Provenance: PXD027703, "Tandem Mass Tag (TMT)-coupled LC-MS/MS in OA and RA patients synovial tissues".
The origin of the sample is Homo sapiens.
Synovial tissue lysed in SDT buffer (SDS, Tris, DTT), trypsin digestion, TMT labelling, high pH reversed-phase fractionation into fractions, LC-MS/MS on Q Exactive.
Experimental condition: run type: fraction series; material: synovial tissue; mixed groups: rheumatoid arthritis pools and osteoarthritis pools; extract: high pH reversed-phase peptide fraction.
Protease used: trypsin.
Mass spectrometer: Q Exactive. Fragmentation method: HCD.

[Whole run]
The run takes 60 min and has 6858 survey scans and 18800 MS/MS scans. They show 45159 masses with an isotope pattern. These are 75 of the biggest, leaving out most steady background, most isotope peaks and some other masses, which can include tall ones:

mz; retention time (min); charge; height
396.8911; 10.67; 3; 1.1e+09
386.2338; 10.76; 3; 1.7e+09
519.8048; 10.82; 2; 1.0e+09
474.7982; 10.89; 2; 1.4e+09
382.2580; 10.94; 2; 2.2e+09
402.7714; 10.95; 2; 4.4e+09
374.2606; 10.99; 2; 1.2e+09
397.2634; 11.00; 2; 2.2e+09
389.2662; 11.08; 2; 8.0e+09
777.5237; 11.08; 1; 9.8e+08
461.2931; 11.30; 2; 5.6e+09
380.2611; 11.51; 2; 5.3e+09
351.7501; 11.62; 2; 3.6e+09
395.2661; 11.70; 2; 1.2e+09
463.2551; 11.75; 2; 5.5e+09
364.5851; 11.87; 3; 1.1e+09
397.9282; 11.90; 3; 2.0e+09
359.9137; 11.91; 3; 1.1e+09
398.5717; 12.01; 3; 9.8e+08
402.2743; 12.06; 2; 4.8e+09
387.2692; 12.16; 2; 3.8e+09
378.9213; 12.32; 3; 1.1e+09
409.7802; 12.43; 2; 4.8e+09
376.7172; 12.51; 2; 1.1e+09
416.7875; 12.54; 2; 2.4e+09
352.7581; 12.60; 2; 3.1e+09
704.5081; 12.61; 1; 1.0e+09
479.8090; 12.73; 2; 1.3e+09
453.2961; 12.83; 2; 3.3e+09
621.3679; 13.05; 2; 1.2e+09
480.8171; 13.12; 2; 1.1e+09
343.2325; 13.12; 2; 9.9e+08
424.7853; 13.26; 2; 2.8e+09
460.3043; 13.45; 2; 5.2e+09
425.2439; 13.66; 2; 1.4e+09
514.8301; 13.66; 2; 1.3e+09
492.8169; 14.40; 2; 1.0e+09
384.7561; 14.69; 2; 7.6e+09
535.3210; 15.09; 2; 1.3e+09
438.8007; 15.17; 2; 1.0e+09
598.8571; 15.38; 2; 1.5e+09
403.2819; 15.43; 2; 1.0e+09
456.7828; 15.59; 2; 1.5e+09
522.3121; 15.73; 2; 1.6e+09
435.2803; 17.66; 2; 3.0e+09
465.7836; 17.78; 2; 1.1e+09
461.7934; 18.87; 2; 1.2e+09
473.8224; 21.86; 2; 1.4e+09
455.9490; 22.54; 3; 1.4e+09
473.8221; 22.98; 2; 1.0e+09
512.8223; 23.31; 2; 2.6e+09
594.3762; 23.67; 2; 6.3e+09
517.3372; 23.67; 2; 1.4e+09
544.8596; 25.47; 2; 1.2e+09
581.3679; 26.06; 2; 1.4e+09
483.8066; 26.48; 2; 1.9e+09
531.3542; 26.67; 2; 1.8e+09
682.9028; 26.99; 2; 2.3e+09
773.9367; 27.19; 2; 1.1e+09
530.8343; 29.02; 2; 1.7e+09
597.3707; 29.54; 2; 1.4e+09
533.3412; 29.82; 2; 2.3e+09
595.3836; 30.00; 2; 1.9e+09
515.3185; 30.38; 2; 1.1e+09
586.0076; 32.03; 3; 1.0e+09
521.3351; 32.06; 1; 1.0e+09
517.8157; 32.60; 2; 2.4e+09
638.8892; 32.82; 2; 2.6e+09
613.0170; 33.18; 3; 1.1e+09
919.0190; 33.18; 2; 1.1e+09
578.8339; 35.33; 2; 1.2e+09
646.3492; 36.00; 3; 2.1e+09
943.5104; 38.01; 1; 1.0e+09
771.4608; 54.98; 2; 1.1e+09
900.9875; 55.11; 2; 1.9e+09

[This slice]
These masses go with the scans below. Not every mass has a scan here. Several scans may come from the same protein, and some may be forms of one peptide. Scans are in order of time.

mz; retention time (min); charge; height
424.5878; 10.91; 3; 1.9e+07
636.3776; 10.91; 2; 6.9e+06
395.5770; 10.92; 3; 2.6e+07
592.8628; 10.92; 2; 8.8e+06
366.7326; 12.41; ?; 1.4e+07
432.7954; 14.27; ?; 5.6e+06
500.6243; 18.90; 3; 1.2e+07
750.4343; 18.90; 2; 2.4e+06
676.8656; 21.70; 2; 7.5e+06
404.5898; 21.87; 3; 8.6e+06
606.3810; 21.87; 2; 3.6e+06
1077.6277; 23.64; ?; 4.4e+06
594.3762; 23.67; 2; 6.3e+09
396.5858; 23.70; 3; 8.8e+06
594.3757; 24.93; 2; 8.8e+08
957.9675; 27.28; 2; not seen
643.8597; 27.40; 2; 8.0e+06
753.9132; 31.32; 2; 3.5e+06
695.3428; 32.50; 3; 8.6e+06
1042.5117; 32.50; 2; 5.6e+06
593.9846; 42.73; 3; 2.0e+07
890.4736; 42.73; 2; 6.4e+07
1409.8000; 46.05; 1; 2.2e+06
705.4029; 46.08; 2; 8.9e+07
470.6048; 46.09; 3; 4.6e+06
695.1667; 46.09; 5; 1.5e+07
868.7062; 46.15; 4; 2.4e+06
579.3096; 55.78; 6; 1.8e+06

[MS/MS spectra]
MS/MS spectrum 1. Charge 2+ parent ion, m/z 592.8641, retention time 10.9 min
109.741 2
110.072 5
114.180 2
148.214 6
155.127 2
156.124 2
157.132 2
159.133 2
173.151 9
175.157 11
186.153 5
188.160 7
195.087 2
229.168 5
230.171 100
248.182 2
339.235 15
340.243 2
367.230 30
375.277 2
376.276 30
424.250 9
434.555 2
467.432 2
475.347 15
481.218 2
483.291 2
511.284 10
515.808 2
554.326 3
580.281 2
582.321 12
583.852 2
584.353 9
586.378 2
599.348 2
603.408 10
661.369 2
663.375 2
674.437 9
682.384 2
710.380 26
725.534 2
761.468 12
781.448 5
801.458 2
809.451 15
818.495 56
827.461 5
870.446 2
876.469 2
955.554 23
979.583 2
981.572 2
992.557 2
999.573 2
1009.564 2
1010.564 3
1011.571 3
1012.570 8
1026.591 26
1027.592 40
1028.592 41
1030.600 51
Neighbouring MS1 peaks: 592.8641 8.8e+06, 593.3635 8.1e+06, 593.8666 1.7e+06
Peak identities:
110.072,H immonium
230.171,intact tag
339.235,a1
367.230,b1
376.276,y1
424.250,b2
475.347,y2
483.291,a3
511.284,b3
554.326,a4
582.321,b4
583.852,prec-H2O^2
584.353,prec-NH3^2
586.378,y3-NH3
603.408,y3
674.437,y4
682.384,a5
710.380,b5
761.468,y5
781.448,a6
809.451,b6
818.495,y6
Proposed peptide: [TMT6plex]-HGSAQVK[TMT6plex], probability 99%
Protein: Hemoglobin subunit alpha (HBA1, P69905) (or a close relative)

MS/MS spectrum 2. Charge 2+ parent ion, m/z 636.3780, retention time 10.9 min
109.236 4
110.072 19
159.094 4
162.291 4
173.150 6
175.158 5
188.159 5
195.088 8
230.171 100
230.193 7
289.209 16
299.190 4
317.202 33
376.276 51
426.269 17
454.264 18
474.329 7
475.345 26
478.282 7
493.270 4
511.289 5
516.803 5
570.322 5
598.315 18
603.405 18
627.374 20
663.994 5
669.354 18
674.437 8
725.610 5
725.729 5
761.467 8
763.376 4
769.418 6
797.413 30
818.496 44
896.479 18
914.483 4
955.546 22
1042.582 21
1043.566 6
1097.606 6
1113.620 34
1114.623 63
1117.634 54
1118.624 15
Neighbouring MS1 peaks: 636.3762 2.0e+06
Relative to scan 1, this peptide measures about 87.03 Da heavier. The two peak together, so the shorter may have broken off the longer in the ion source. Recurring here: that scan's y1, y2, y3, y4, y5 and y6. Shifted by that mass: that scan's b1 to 454.264 (b2 here), b2 to 511.289 (b3 here), b3 to 598.315 (b4 here), b4 to 669.354 (b5 here), b5 to 797.413 (b6 here).
Peak identities:
110.072,H immonium
195.088,HG internal
230.171,intact tag
289.209,a1
317.202,b1
376.276,y1
426.269,a2
454.264,b2
475.345,y2
478.282,y7^2
493.270,b3-H2O
511.289,b3
570.322,a4
598.315,b4
603.405,y3
627.374,prec-H2O^2
669.354,b5
674.437,y4
761.467,y5
769.418,a6
797.413,b6
818.496,y6
896.479,b7
955.546,y7
Proposed peptide: [TMT6plex]-SHGSAQVK[TMT6plex], probability 99%
Protein: Hemoglobin subunit alpha (HBA1, P69905) (or a close relative)

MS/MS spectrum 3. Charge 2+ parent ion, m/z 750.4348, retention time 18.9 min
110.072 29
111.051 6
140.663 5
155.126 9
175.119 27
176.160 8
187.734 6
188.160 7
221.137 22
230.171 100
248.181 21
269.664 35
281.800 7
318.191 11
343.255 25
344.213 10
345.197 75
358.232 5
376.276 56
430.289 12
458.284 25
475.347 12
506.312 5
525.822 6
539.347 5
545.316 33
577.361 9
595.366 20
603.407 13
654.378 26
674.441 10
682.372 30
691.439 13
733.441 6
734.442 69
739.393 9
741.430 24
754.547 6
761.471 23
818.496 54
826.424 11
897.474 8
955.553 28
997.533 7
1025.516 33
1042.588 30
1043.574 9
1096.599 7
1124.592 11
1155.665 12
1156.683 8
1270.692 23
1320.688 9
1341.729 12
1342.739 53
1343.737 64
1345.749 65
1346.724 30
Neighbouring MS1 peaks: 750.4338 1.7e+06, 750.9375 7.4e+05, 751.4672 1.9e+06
Compared with scan 2, this peptide measures about 228.11 Da heavier. Shared peaks include scan 2's y1, y2, y3, y4, y5, y6 and y7. Moved by the same mass: scan 2's b1 to 545.316 (b3 here), b2 to 682.372 (b4 here), b3 to 739.393 (b5 here), b4 to 826.424 (b6 here), b5 to 897.474 (b7 here).
Peak identities:
110.072,H immonium
230.171,intact tag
345.197,b1
376.276,y1
430.289,a2
458.284,b2
475.347,y2
545.316,b3
603.407,y3
654.378,a4
674.441,y4
682.372,b4
739.393,b5
741.430,prec-H2O^2
761.471,y5
818.496,y6
826.424,b6
897.474,b7
955.553,y7
997.533,a8
1025.516,b8
1042.588,y8
1096.599,a9
1124.592,b9
1155.665,y9
Proposed peptide: [TMT6plex]-DLSHGSAQVK[TMT6plex], probability 99%
Protein: Hemoglobin subunit alpha (HBA1, P69905) (or a close relative)

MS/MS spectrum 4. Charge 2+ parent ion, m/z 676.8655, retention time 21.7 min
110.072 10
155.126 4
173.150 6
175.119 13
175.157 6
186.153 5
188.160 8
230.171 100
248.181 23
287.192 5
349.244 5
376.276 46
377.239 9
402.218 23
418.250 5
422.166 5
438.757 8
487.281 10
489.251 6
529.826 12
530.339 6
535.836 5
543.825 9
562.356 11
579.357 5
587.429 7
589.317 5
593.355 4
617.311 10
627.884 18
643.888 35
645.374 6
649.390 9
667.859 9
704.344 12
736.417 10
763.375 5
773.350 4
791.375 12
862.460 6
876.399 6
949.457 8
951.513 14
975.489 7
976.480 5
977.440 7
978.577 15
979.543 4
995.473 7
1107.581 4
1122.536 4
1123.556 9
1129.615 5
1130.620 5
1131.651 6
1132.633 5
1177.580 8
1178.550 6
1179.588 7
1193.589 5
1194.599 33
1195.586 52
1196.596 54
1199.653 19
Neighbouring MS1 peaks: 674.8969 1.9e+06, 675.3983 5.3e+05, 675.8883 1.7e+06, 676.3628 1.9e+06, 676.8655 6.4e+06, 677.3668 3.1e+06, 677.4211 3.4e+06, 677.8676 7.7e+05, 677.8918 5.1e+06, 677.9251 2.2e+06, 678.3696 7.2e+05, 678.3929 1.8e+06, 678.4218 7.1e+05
Peak identities:
230.171,intact tag
287.192,b1
376.276,y1
402.218,b2
489.251,b3
562.356,y2
589.317,a4
617.311,b4
649.390,y3
667.859,prec-H2O^2
704.344,b5
736.417,y4
763.375,a6
791.375,b6
951.513,y6
Proposed peptide: [TMT6plex]-GDSQSSWK[TMT6plex], probability 99%
Protein: von Willebrand factor (VWF, P04275)

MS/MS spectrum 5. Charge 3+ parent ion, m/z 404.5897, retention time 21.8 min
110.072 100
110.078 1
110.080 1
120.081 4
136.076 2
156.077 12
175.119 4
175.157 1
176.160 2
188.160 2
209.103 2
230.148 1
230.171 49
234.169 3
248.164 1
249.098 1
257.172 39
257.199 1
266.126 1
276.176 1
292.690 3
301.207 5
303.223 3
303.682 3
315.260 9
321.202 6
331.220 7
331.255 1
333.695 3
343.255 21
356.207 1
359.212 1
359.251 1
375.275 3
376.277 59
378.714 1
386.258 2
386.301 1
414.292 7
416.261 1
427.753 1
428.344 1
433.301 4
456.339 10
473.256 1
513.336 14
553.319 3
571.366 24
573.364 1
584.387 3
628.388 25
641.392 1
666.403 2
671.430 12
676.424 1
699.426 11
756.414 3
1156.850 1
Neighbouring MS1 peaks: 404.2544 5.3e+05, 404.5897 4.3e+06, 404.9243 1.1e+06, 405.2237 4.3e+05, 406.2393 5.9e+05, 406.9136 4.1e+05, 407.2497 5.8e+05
Peak identities:
110.072,H immonium
209.103,AH internal
230.171,intact tag
257.172,y2^2
266.126,GAH internal
292.690,y3^2
315.260,a1
321.202,y4^2
343.255,b1
359.251,y1-NH3
376.277,y1
378.714,y5^2
428.344,a2
456.339,b2
513.336,y2
571.366,b3
628.388,b4
641.392,y4
671.430,a5
699.426,b5
Proposed peptide: [TMT6plex]-LIDGAHK[TMT6plex], probability 99%
Protein: Glutathione S-transferase Mu 4 (GSTM4, Q03013) (or a close relative)

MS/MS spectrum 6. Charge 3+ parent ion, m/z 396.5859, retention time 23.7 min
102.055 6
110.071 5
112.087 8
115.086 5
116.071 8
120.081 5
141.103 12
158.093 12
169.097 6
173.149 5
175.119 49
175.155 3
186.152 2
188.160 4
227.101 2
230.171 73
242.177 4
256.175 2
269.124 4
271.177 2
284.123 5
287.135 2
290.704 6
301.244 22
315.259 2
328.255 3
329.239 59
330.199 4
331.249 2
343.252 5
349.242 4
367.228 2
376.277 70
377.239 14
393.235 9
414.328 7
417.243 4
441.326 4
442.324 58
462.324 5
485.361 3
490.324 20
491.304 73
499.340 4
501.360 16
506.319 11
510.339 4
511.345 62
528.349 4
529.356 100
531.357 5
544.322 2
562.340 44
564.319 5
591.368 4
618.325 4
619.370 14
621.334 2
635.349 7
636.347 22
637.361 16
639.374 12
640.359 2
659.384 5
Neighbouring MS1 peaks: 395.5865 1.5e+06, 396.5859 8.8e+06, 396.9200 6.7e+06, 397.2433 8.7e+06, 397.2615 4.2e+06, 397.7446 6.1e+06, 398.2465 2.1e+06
Peak identities:
141.103,PA-CO internal
169.097,PA internal
230.171,intact tag
284.123,PAD internal
301.244,a1
329.239,b1
330.199,y4^2
376.277,y1
414.328,a2
442.324,b2
491.304,y2
501.360,a3
511.345,b3-H2O
529.356,b3
562.340,y3
Proposed peptide: [TMT6plex]-VLSPADK[TMT6plex], probability 99%
Protein: Hemoglobin subunit alpha (HBA1, P69905) (or a close relative)

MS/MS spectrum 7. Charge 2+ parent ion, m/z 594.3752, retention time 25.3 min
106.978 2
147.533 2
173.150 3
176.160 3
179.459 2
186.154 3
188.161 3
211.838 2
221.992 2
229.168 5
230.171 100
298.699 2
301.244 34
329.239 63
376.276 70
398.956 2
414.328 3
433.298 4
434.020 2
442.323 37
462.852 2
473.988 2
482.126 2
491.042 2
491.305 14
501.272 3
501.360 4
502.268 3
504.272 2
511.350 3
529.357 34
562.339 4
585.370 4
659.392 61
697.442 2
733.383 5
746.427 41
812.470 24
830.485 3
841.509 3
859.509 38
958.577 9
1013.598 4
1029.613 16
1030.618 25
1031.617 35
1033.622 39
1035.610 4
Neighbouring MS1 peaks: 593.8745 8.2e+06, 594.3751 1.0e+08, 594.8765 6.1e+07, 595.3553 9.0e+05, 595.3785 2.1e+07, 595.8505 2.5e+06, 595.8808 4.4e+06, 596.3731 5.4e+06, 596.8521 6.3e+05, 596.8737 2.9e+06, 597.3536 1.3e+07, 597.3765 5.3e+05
Same neutral mass as scan 6, at another charge, but 2 min later. Shared peaks include that scan's b1, b2, b3, y1, y2 and y3.
Peak identities:
230.171,intact tag
301.244,a1
329.239,b1
376.276,y1
414.328,a2
442.323,b2
491.305,y2
501.360,a3
511.350,b3-H2O
529.357,b3
562.339,y3
585.370,prec-H2O^2
659.392,y4
697.442,b5
746.427,y5
812.470,b6
841.509,y6-H2O
859.509,y6
Proposed peptide: [TMT6plex]-VLSPADK[TMT6plex], probability 99%
Protein: Hemoglobin subunit alpha (HBA1, P69905) (or a close relative)

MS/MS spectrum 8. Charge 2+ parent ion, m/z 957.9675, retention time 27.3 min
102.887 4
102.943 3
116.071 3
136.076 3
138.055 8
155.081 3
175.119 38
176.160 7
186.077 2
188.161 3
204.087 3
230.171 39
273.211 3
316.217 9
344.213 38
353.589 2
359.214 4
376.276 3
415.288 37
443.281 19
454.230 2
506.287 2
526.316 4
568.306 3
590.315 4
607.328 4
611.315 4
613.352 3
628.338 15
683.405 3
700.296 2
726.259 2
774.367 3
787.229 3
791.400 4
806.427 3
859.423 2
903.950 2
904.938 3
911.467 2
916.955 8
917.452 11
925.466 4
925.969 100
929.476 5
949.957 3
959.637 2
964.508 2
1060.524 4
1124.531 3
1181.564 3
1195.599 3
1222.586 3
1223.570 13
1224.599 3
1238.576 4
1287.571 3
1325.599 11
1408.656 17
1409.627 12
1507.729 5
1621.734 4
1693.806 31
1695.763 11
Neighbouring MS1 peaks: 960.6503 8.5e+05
Peak identities:
136.076,Y immonium
175.119,y1
230.171,intact tag
316.217,a1
344.213,b1
415.288,a2
443.281,b2
454.230,PGIAD internal
526.316,b3-CH4SO
590.315,b3
611.315,y6-NH3
613.352,b4-CH4SO
628.338,y6
774.367,b6-NH3
791.400,b6
925.969,prec-CH4SO^2
1060.524,b9-CH4SO
1124.531,b9
1181.564,y11
1238.576,y12
1287.571,b10
1325.599,y13
1408.656,y14-CH4SO
1507.729,y15-CH4SO
Proposed peptide: [TMT6plex]-NVM[Oxidation]SGGTTMYPGIADR, probability 99%
Protein: Actin, alpha skeletal muscle (ACTA1, P68133)

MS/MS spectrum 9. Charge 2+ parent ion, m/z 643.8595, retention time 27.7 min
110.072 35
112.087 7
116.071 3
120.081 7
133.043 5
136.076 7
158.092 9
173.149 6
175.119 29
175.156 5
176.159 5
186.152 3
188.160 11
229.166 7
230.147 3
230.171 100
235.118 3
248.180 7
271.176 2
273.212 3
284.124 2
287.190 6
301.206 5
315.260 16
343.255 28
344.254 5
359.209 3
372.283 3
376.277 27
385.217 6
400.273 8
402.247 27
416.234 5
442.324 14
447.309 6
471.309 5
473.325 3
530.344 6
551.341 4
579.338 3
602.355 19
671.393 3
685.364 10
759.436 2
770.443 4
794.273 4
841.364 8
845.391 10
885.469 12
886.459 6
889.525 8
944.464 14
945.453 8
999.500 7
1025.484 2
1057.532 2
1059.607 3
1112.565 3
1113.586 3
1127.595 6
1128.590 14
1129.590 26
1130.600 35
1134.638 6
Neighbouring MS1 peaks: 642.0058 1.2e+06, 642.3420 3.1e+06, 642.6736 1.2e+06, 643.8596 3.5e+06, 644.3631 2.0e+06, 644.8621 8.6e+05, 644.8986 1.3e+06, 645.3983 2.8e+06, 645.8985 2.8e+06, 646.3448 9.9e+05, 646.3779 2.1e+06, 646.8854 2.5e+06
Peak identities:
112.087,R-NH3 immonium
133.043,C(cam) immonium
158.092,y1-NH3
175.119,y1
230.171,intact tag
271.176,y2-NH3
284.124,PAD internal
315.260,a1
343.255,b1
385.217,y3-NH3
402.247,y3
442.324,b2
602.355,b3
685.364,y6
770.443,b5
845.391,y7
885.469,b6
944.464,y8
Proposed peptide: [TMT6plex]-LVC[Carbamidomethyl]PADNLR, probability 99%
Protein: von Willebrand factor (VWF, P04275)

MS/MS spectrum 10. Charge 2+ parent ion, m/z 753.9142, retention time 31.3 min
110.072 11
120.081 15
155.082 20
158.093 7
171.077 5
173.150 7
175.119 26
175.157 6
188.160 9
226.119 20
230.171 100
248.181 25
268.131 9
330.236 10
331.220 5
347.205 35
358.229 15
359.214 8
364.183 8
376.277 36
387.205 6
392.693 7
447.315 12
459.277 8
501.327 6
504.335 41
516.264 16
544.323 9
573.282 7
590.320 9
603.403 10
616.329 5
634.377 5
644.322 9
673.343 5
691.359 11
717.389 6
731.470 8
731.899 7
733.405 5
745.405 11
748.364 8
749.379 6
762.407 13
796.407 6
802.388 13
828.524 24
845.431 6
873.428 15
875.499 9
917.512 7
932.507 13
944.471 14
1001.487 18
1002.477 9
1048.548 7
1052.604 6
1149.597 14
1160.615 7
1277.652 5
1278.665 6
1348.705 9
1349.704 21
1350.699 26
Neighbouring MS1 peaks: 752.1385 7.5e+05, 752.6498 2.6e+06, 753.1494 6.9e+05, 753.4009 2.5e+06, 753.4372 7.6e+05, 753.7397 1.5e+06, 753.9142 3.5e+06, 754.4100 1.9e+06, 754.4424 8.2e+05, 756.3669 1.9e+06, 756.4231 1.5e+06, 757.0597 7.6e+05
Peak identities:
158.093,y1-NH3
175.119,y1
230.171,intact tag
330.236,a1
347.205,y3
358.229,b1
459.277,b2
516.264,y10-NH3^2
573.282,b3-NH3
590.320,b3
691.359,b4
745.405,prec-NH3^2
762.407,b5
875.499,b6
917.512,y9
932.507,b7
1048.548,y10
1149.597,y11
1160.615,b9
Proposed peptide: [TMT6plex]-QTMTALGIDTAR, probability 99%
Protein: Integrin alpha-1 (ITGA1, P56199)

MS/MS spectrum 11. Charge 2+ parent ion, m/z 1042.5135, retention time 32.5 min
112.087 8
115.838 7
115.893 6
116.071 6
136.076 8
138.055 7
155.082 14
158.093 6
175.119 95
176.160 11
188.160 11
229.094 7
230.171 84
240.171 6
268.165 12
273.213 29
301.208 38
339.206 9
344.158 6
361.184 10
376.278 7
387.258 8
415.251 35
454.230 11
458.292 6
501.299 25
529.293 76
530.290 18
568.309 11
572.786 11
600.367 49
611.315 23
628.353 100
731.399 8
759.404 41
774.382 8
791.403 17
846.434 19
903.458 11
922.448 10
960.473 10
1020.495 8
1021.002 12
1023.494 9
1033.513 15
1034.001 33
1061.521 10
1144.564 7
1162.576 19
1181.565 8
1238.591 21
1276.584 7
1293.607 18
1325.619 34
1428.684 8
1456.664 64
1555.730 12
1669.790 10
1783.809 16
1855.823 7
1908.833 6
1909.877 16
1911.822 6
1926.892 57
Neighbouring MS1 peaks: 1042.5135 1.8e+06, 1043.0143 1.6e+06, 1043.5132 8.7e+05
Against scan 8, the neutral mass is about 169.09 Da heavier. Recurring here: that scan's y1, y11, y12 and y13. Moved by the same mass: scan 8's b3 to 759.404 (b5 here), b6 to 960.473 (b8 here), b9 to 1293.607 (b11 here).
Peak identities:
112.087,R-NH3 immonium
136.076,Y immonium
155.082,PG internal
158.093,y1-NH3
175.119,y1
229.094,NN internal
230.171,intact tag
268.165,PGI internal
273.213,a1
301.208,b1
339.206,PGIA internal
344.158,y3-NH3
361.184,y3
387.258,a2
415.251,b2
454.230,PGIAD internal
501.299,a3
529.293,b3
611.315,y6-NH3
759.404,b5
774.382,y7-NH3
791.403,y7
846.434,b6
903.458,b7
922.448,y8
960.473,b8
1023.494,y9
1033.513,prec-H2O^2
1034.001,prec-NH3^2
1061.521,b9
1144.564,b10-H2O
1162.576,b10
1181.565,y11
1238.591,y12
1276.584,b11-NH3
1293.607,b11
1325.619,y13
1555.730,y15
1783.809,y17
Proposed peptide: [TMT6plex]-ANNVMSGGTTMYPGIADR, probability 99%
Protein: Actin, alpha skeletal muscle (ACTA1, P68133)

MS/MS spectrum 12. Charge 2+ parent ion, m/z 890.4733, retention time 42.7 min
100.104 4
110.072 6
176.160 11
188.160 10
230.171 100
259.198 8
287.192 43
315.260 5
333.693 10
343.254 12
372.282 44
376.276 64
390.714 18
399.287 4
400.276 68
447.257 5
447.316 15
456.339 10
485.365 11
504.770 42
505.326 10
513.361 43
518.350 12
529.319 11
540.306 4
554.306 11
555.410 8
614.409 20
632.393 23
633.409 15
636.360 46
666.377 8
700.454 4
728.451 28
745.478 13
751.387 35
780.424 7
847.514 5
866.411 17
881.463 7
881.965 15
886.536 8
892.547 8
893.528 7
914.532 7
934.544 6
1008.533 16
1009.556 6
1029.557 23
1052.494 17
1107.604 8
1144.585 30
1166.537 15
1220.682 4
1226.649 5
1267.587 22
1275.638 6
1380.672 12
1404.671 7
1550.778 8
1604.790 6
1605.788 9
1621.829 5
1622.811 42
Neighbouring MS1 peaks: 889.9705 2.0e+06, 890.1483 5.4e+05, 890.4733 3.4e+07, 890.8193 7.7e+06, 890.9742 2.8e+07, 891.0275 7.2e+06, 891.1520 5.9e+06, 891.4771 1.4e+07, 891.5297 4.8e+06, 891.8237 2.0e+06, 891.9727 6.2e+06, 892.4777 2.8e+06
Peak identities:
230.171,intact tag
259.198,a1
287.192,b1
372.282,a2
376.276,y1
400.276,b2
485.365,a3
513.361,b3
614.409,b4
636.360,y3
700.454,a5
728.451,b5
751.387,y4
866.411,y5
881.463,prec-H2O^2
881.965,prec-NH3^2
886.536,a6
914.532,b6
1029.557,b7
1052.494,y6
1144.585,b8
1166.537,y7
1267.587,y8
1380.672,y9
1404.671,b10
Proposed peptide: [TMT6plex]-GIITNWDDMEK[TMT6plex], probability 99%
Protein: Actin, alpha skeletal muscle (ACTA1, P68133) (or a close relative)

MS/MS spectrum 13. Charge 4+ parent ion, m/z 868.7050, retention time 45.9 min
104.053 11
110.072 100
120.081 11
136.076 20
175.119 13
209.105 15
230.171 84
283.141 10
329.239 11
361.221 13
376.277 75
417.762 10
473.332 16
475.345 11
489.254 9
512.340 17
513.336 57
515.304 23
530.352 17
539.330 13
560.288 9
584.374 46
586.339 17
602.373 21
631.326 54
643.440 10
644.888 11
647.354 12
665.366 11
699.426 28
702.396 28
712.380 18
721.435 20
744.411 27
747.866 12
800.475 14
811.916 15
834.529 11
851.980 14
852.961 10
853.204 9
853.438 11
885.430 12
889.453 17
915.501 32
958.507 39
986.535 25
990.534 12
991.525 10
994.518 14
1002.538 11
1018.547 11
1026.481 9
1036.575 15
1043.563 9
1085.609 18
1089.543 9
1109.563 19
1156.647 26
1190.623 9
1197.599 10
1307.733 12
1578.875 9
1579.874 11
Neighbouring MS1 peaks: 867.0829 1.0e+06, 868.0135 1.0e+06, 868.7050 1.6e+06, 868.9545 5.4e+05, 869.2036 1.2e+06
Peak identities:
104.053,M immonium
110.072,H immonium
209.105,AH internal
230.171,intact tag
283.141,PNA internal
329.239,b1
361.221,y4^2
376.277,y1
417.762,y5^2
513.336,y2
515.304,b3
584.374,y3
586.339,b4
647.354,b11^2
699.426,b5
702.396,y11-NH3^2
721.435,y4
800.475,b6
811.916,b14^2
851.980,y14^2
885.430,b15^2
915.501,b7
986.535,b8
1036.575,y7
1085.609,b9
1156.647,b10
1307.733,y10
Proposed peptide: [TMT6plex]-VADALTN[Deamidated]AVAHVDDM[Oxidation]PNALSALSDLHAHK[TMT6plex], probability 98%
Protein: Hemoglobin subunit alpha (HBA1, P69905) (or a close relative)

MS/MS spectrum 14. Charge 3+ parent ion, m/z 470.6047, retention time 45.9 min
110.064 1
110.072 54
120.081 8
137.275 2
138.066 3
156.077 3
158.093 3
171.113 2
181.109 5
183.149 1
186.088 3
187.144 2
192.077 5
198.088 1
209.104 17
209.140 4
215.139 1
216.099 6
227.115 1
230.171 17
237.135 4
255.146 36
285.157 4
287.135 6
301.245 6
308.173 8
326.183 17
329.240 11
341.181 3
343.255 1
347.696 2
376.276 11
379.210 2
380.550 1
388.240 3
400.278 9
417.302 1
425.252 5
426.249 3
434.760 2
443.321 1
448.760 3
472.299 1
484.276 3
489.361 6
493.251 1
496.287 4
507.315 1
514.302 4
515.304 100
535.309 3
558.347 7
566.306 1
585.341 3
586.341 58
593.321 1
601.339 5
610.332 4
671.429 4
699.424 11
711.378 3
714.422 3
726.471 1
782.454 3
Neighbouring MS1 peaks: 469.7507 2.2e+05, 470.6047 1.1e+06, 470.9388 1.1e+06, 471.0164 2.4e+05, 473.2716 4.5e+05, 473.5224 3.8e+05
Compared with scan 13, this peptide measures about 2062.00 Da lighter. Recurring here: that scan's b1, b3, b4 and b5.
Peak identities:
110.072,H immonium
158.093,NA-CO internal
171.113,AV internal
181.109,AH-CO internal
186.088,NA internal
187.144,LT-CO internal
198.088,TN-H2O internal
209.104,AH internal
215.139,LT internal
216.099,TN internal
230.171,intact tag
237.135,y2-H2O
255.146,y2
285.157,NAV internal
287.135,TNA internal
301.245,a1
308.173,y3-H2O
326.183,y3
329.240,b1
379.210,AVAH internal
400.278,b2
425.252,y4
496.287,y5
515.304,b3
558.347,a4
586.341,b4
610.332,y6
671.429,a5
699.424,b5
711.378,y7
Proposed peptide: [TMT6plex]-VADALTNAVAHV, probability 99%
Protein: Hemoglobin subunit alpha (HBA1, P69905) (or a close relative)

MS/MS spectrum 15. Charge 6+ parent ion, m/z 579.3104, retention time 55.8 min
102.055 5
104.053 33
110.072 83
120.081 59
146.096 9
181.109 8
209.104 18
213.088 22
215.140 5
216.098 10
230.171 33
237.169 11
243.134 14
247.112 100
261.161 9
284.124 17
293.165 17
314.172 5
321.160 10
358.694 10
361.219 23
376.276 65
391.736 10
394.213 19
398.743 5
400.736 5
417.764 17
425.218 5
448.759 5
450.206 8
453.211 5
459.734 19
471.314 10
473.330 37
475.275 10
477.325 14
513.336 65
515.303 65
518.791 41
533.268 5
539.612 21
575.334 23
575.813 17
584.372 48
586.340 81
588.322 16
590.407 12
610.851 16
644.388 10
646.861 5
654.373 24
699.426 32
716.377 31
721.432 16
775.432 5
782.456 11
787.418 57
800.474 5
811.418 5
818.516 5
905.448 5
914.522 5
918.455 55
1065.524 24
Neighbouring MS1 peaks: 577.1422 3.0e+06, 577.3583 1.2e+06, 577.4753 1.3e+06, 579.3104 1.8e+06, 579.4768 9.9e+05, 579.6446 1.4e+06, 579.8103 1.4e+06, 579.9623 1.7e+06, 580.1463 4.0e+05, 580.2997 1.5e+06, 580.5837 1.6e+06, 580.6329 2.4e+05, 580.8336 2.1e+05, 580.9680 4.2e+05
Compared with scan 13, the neutral mass is about 0.97 Da lighter. The peaks in common include scan 13's b5, b6, y1, y2, y3, y4, y4^2 and y5^2. Shifted by that mass, divided by the ion's charge: that scan's b7 to 914.522, b11^2 to 646.861, b14^2 to 811.418.
Peak identities:
104.053,M immonium
110.072,H immonium
181.109,AH-CO internal
209.104,AH internal
215.140,LT internal
216.098,TN internal
230.171,intact tag
361.219,y4^2
376.276,y1
417.764,y5^2
453.211,SDLH internal
475.275,y6^2
513.336,y2
515.303,b3
518.791,y7^2
575.334,y8^2
584.372,y3
586.340,b4
610.851,y9^2
646.861,b11^2
654.373,y10^2
699.426,b5
721.432,y4
782.456,b6-H2O
800.474,b6
811.418,b14^2
914.522,b7
Proposed peptide: [TMT6plex]-VADALTNAVAHVDDM[Oxidation]PNALSALSDLHAHK[TMT6plex], probability 99%
Protein: Hemoglobin subunit alpha (HBA1, P69905) (or a close relative)

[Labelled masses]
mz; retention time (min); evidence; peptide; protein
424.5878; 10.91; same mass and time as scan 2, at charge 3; [TMT6plex]-SHGSAQVK[TMT6plex]; HBA1 (or a close relative)
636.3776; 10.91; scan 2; [TMT6plex]-SHGSAQVK[TMT6plex]; HBA1 (or a close relative)
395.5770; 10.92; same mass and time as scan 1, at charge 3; [TMT6plex]-HGSAQVK[TMT6plex]; HBA1 (or a close relative)
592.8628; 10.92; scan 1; [TMT6plex]-HGSAQVK[TMT6plex]; HBA1 (or a close relative)
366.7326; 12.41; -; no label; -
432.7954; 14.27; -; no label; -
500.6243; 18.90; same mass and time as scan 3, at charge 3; [TMT6plex]-DLSHGSAQVK[TMT6plex]; HBA1 (or a close relative)
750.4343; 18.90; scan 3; [TMT6plex]-DLSHGSAQVK[TMT6plex]; HBA1 (or a close relative)
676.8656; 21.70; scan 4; [TMT6plex]-GDSQSSWK[TMT6plex]; VWF
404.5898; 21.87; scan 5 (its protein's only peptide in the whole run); [TMT6plex]-LIDGAHK[TMT6plex]; GSTM4 (or a close relative) (rests on one peptide)
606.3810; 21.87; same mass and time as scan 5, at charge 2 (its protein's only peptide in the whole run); [TMT6plex]-LIDGAHK[TMT6plex]; GSTM4 (or a close relative) (rests on one peptide)
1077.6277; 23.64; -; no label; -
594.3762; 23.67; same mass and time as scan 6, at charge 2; [TMT6plex]-VLSPADK[TMT6plex]; HBA1 (or a close relative)
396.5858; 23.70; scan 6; [TMT6plex]-VLSPADK[TMT6plex]; HBA1 (or a close relative)
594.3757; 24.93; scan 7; [TMT6plex]-VLSPADK[TMT6plex]; HBA1 (or a close relative)
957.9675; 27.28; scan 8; [TMT6plex]-NVM[Oxidation]SGGTTMYPGIADR; ACTA1
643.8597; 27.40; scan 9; [TMT6plex]-LVC[Carbamidomethyl]PADNLR; VWF
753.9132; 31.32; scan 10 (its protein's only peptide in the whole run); [TMT6plex]-QTMTALGIDTAR; ITGA1 (rests on one peptide)
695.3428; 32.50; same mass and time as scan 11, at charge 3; [TMT6plex]-ANNVMSGGTTMYPGIADR; ACTA1
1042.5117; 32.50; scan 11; [TMT6plex]-ANNVMSGGTTMYPGIADR; ACTA1
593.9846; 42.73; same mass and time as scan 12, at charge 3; [TMT6plex]-GIITNWDDMEK[TMT6plex]; ACTA1 (or a close relative)
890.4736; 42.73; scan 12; [TMT6plex]-GIITNWDDMEK[TMT6plex]; ACTA1 (or a close relative)
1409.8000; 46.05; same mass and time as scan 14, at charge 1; [TMT6plex]-VADALTNAVAHV; HBA1 (or a close relative)
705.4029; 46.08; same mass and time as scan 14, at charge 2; [TMT6plex]-VADALTNAVAHV; HBA1 (or a close relative)
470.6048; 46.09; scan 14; [TMT6plex]-VADALTNAVAHV; HBA1 (or a close relative)
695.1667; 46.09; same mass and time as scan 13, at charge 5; [TMT6plex]-VADALTN[Deamidated]AVAHVDDM[Oxidation]PNALSALSDLHAHK[TMT6plex]; HBA1 (or a close relative)
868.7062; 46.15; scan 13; [TMT6plex]-VADALTN[Deamidated]AVAHVDDM[Oxidation]PNALSALSDLHAHK[TMT6plex]; HBA1 (or a close relative)
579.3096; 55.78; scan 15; [TMT6plex]-VADALTNAVAHVDDM[Oxidation]PNALSALSDLHAHK[TMT6plex]; HBA1 (or a close relative)

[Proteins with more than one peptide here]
- Scans 1, 2, 3, 6, 7, 13, 14 and 15: 6 peptides of Hemoglobin subunit alpha (HBA1, P69905). These scans cover residues 2-8, 48-57 and 63-91 of its 142 residues.
- Scans 4 and 9: 2 peptides of von Willebrand factor (VWF, P04275). These scans cover residues 774-782 and 2508-2515 of its 2813 residues.
- Scans 8, 11 and 12: 3 peptides of Actin, alpha skeletal muscle (ACTA1, P68133). These scans cover residues 76-86 and 297-314 of its 377 residues. 1 of the peptides could also come from a close relative.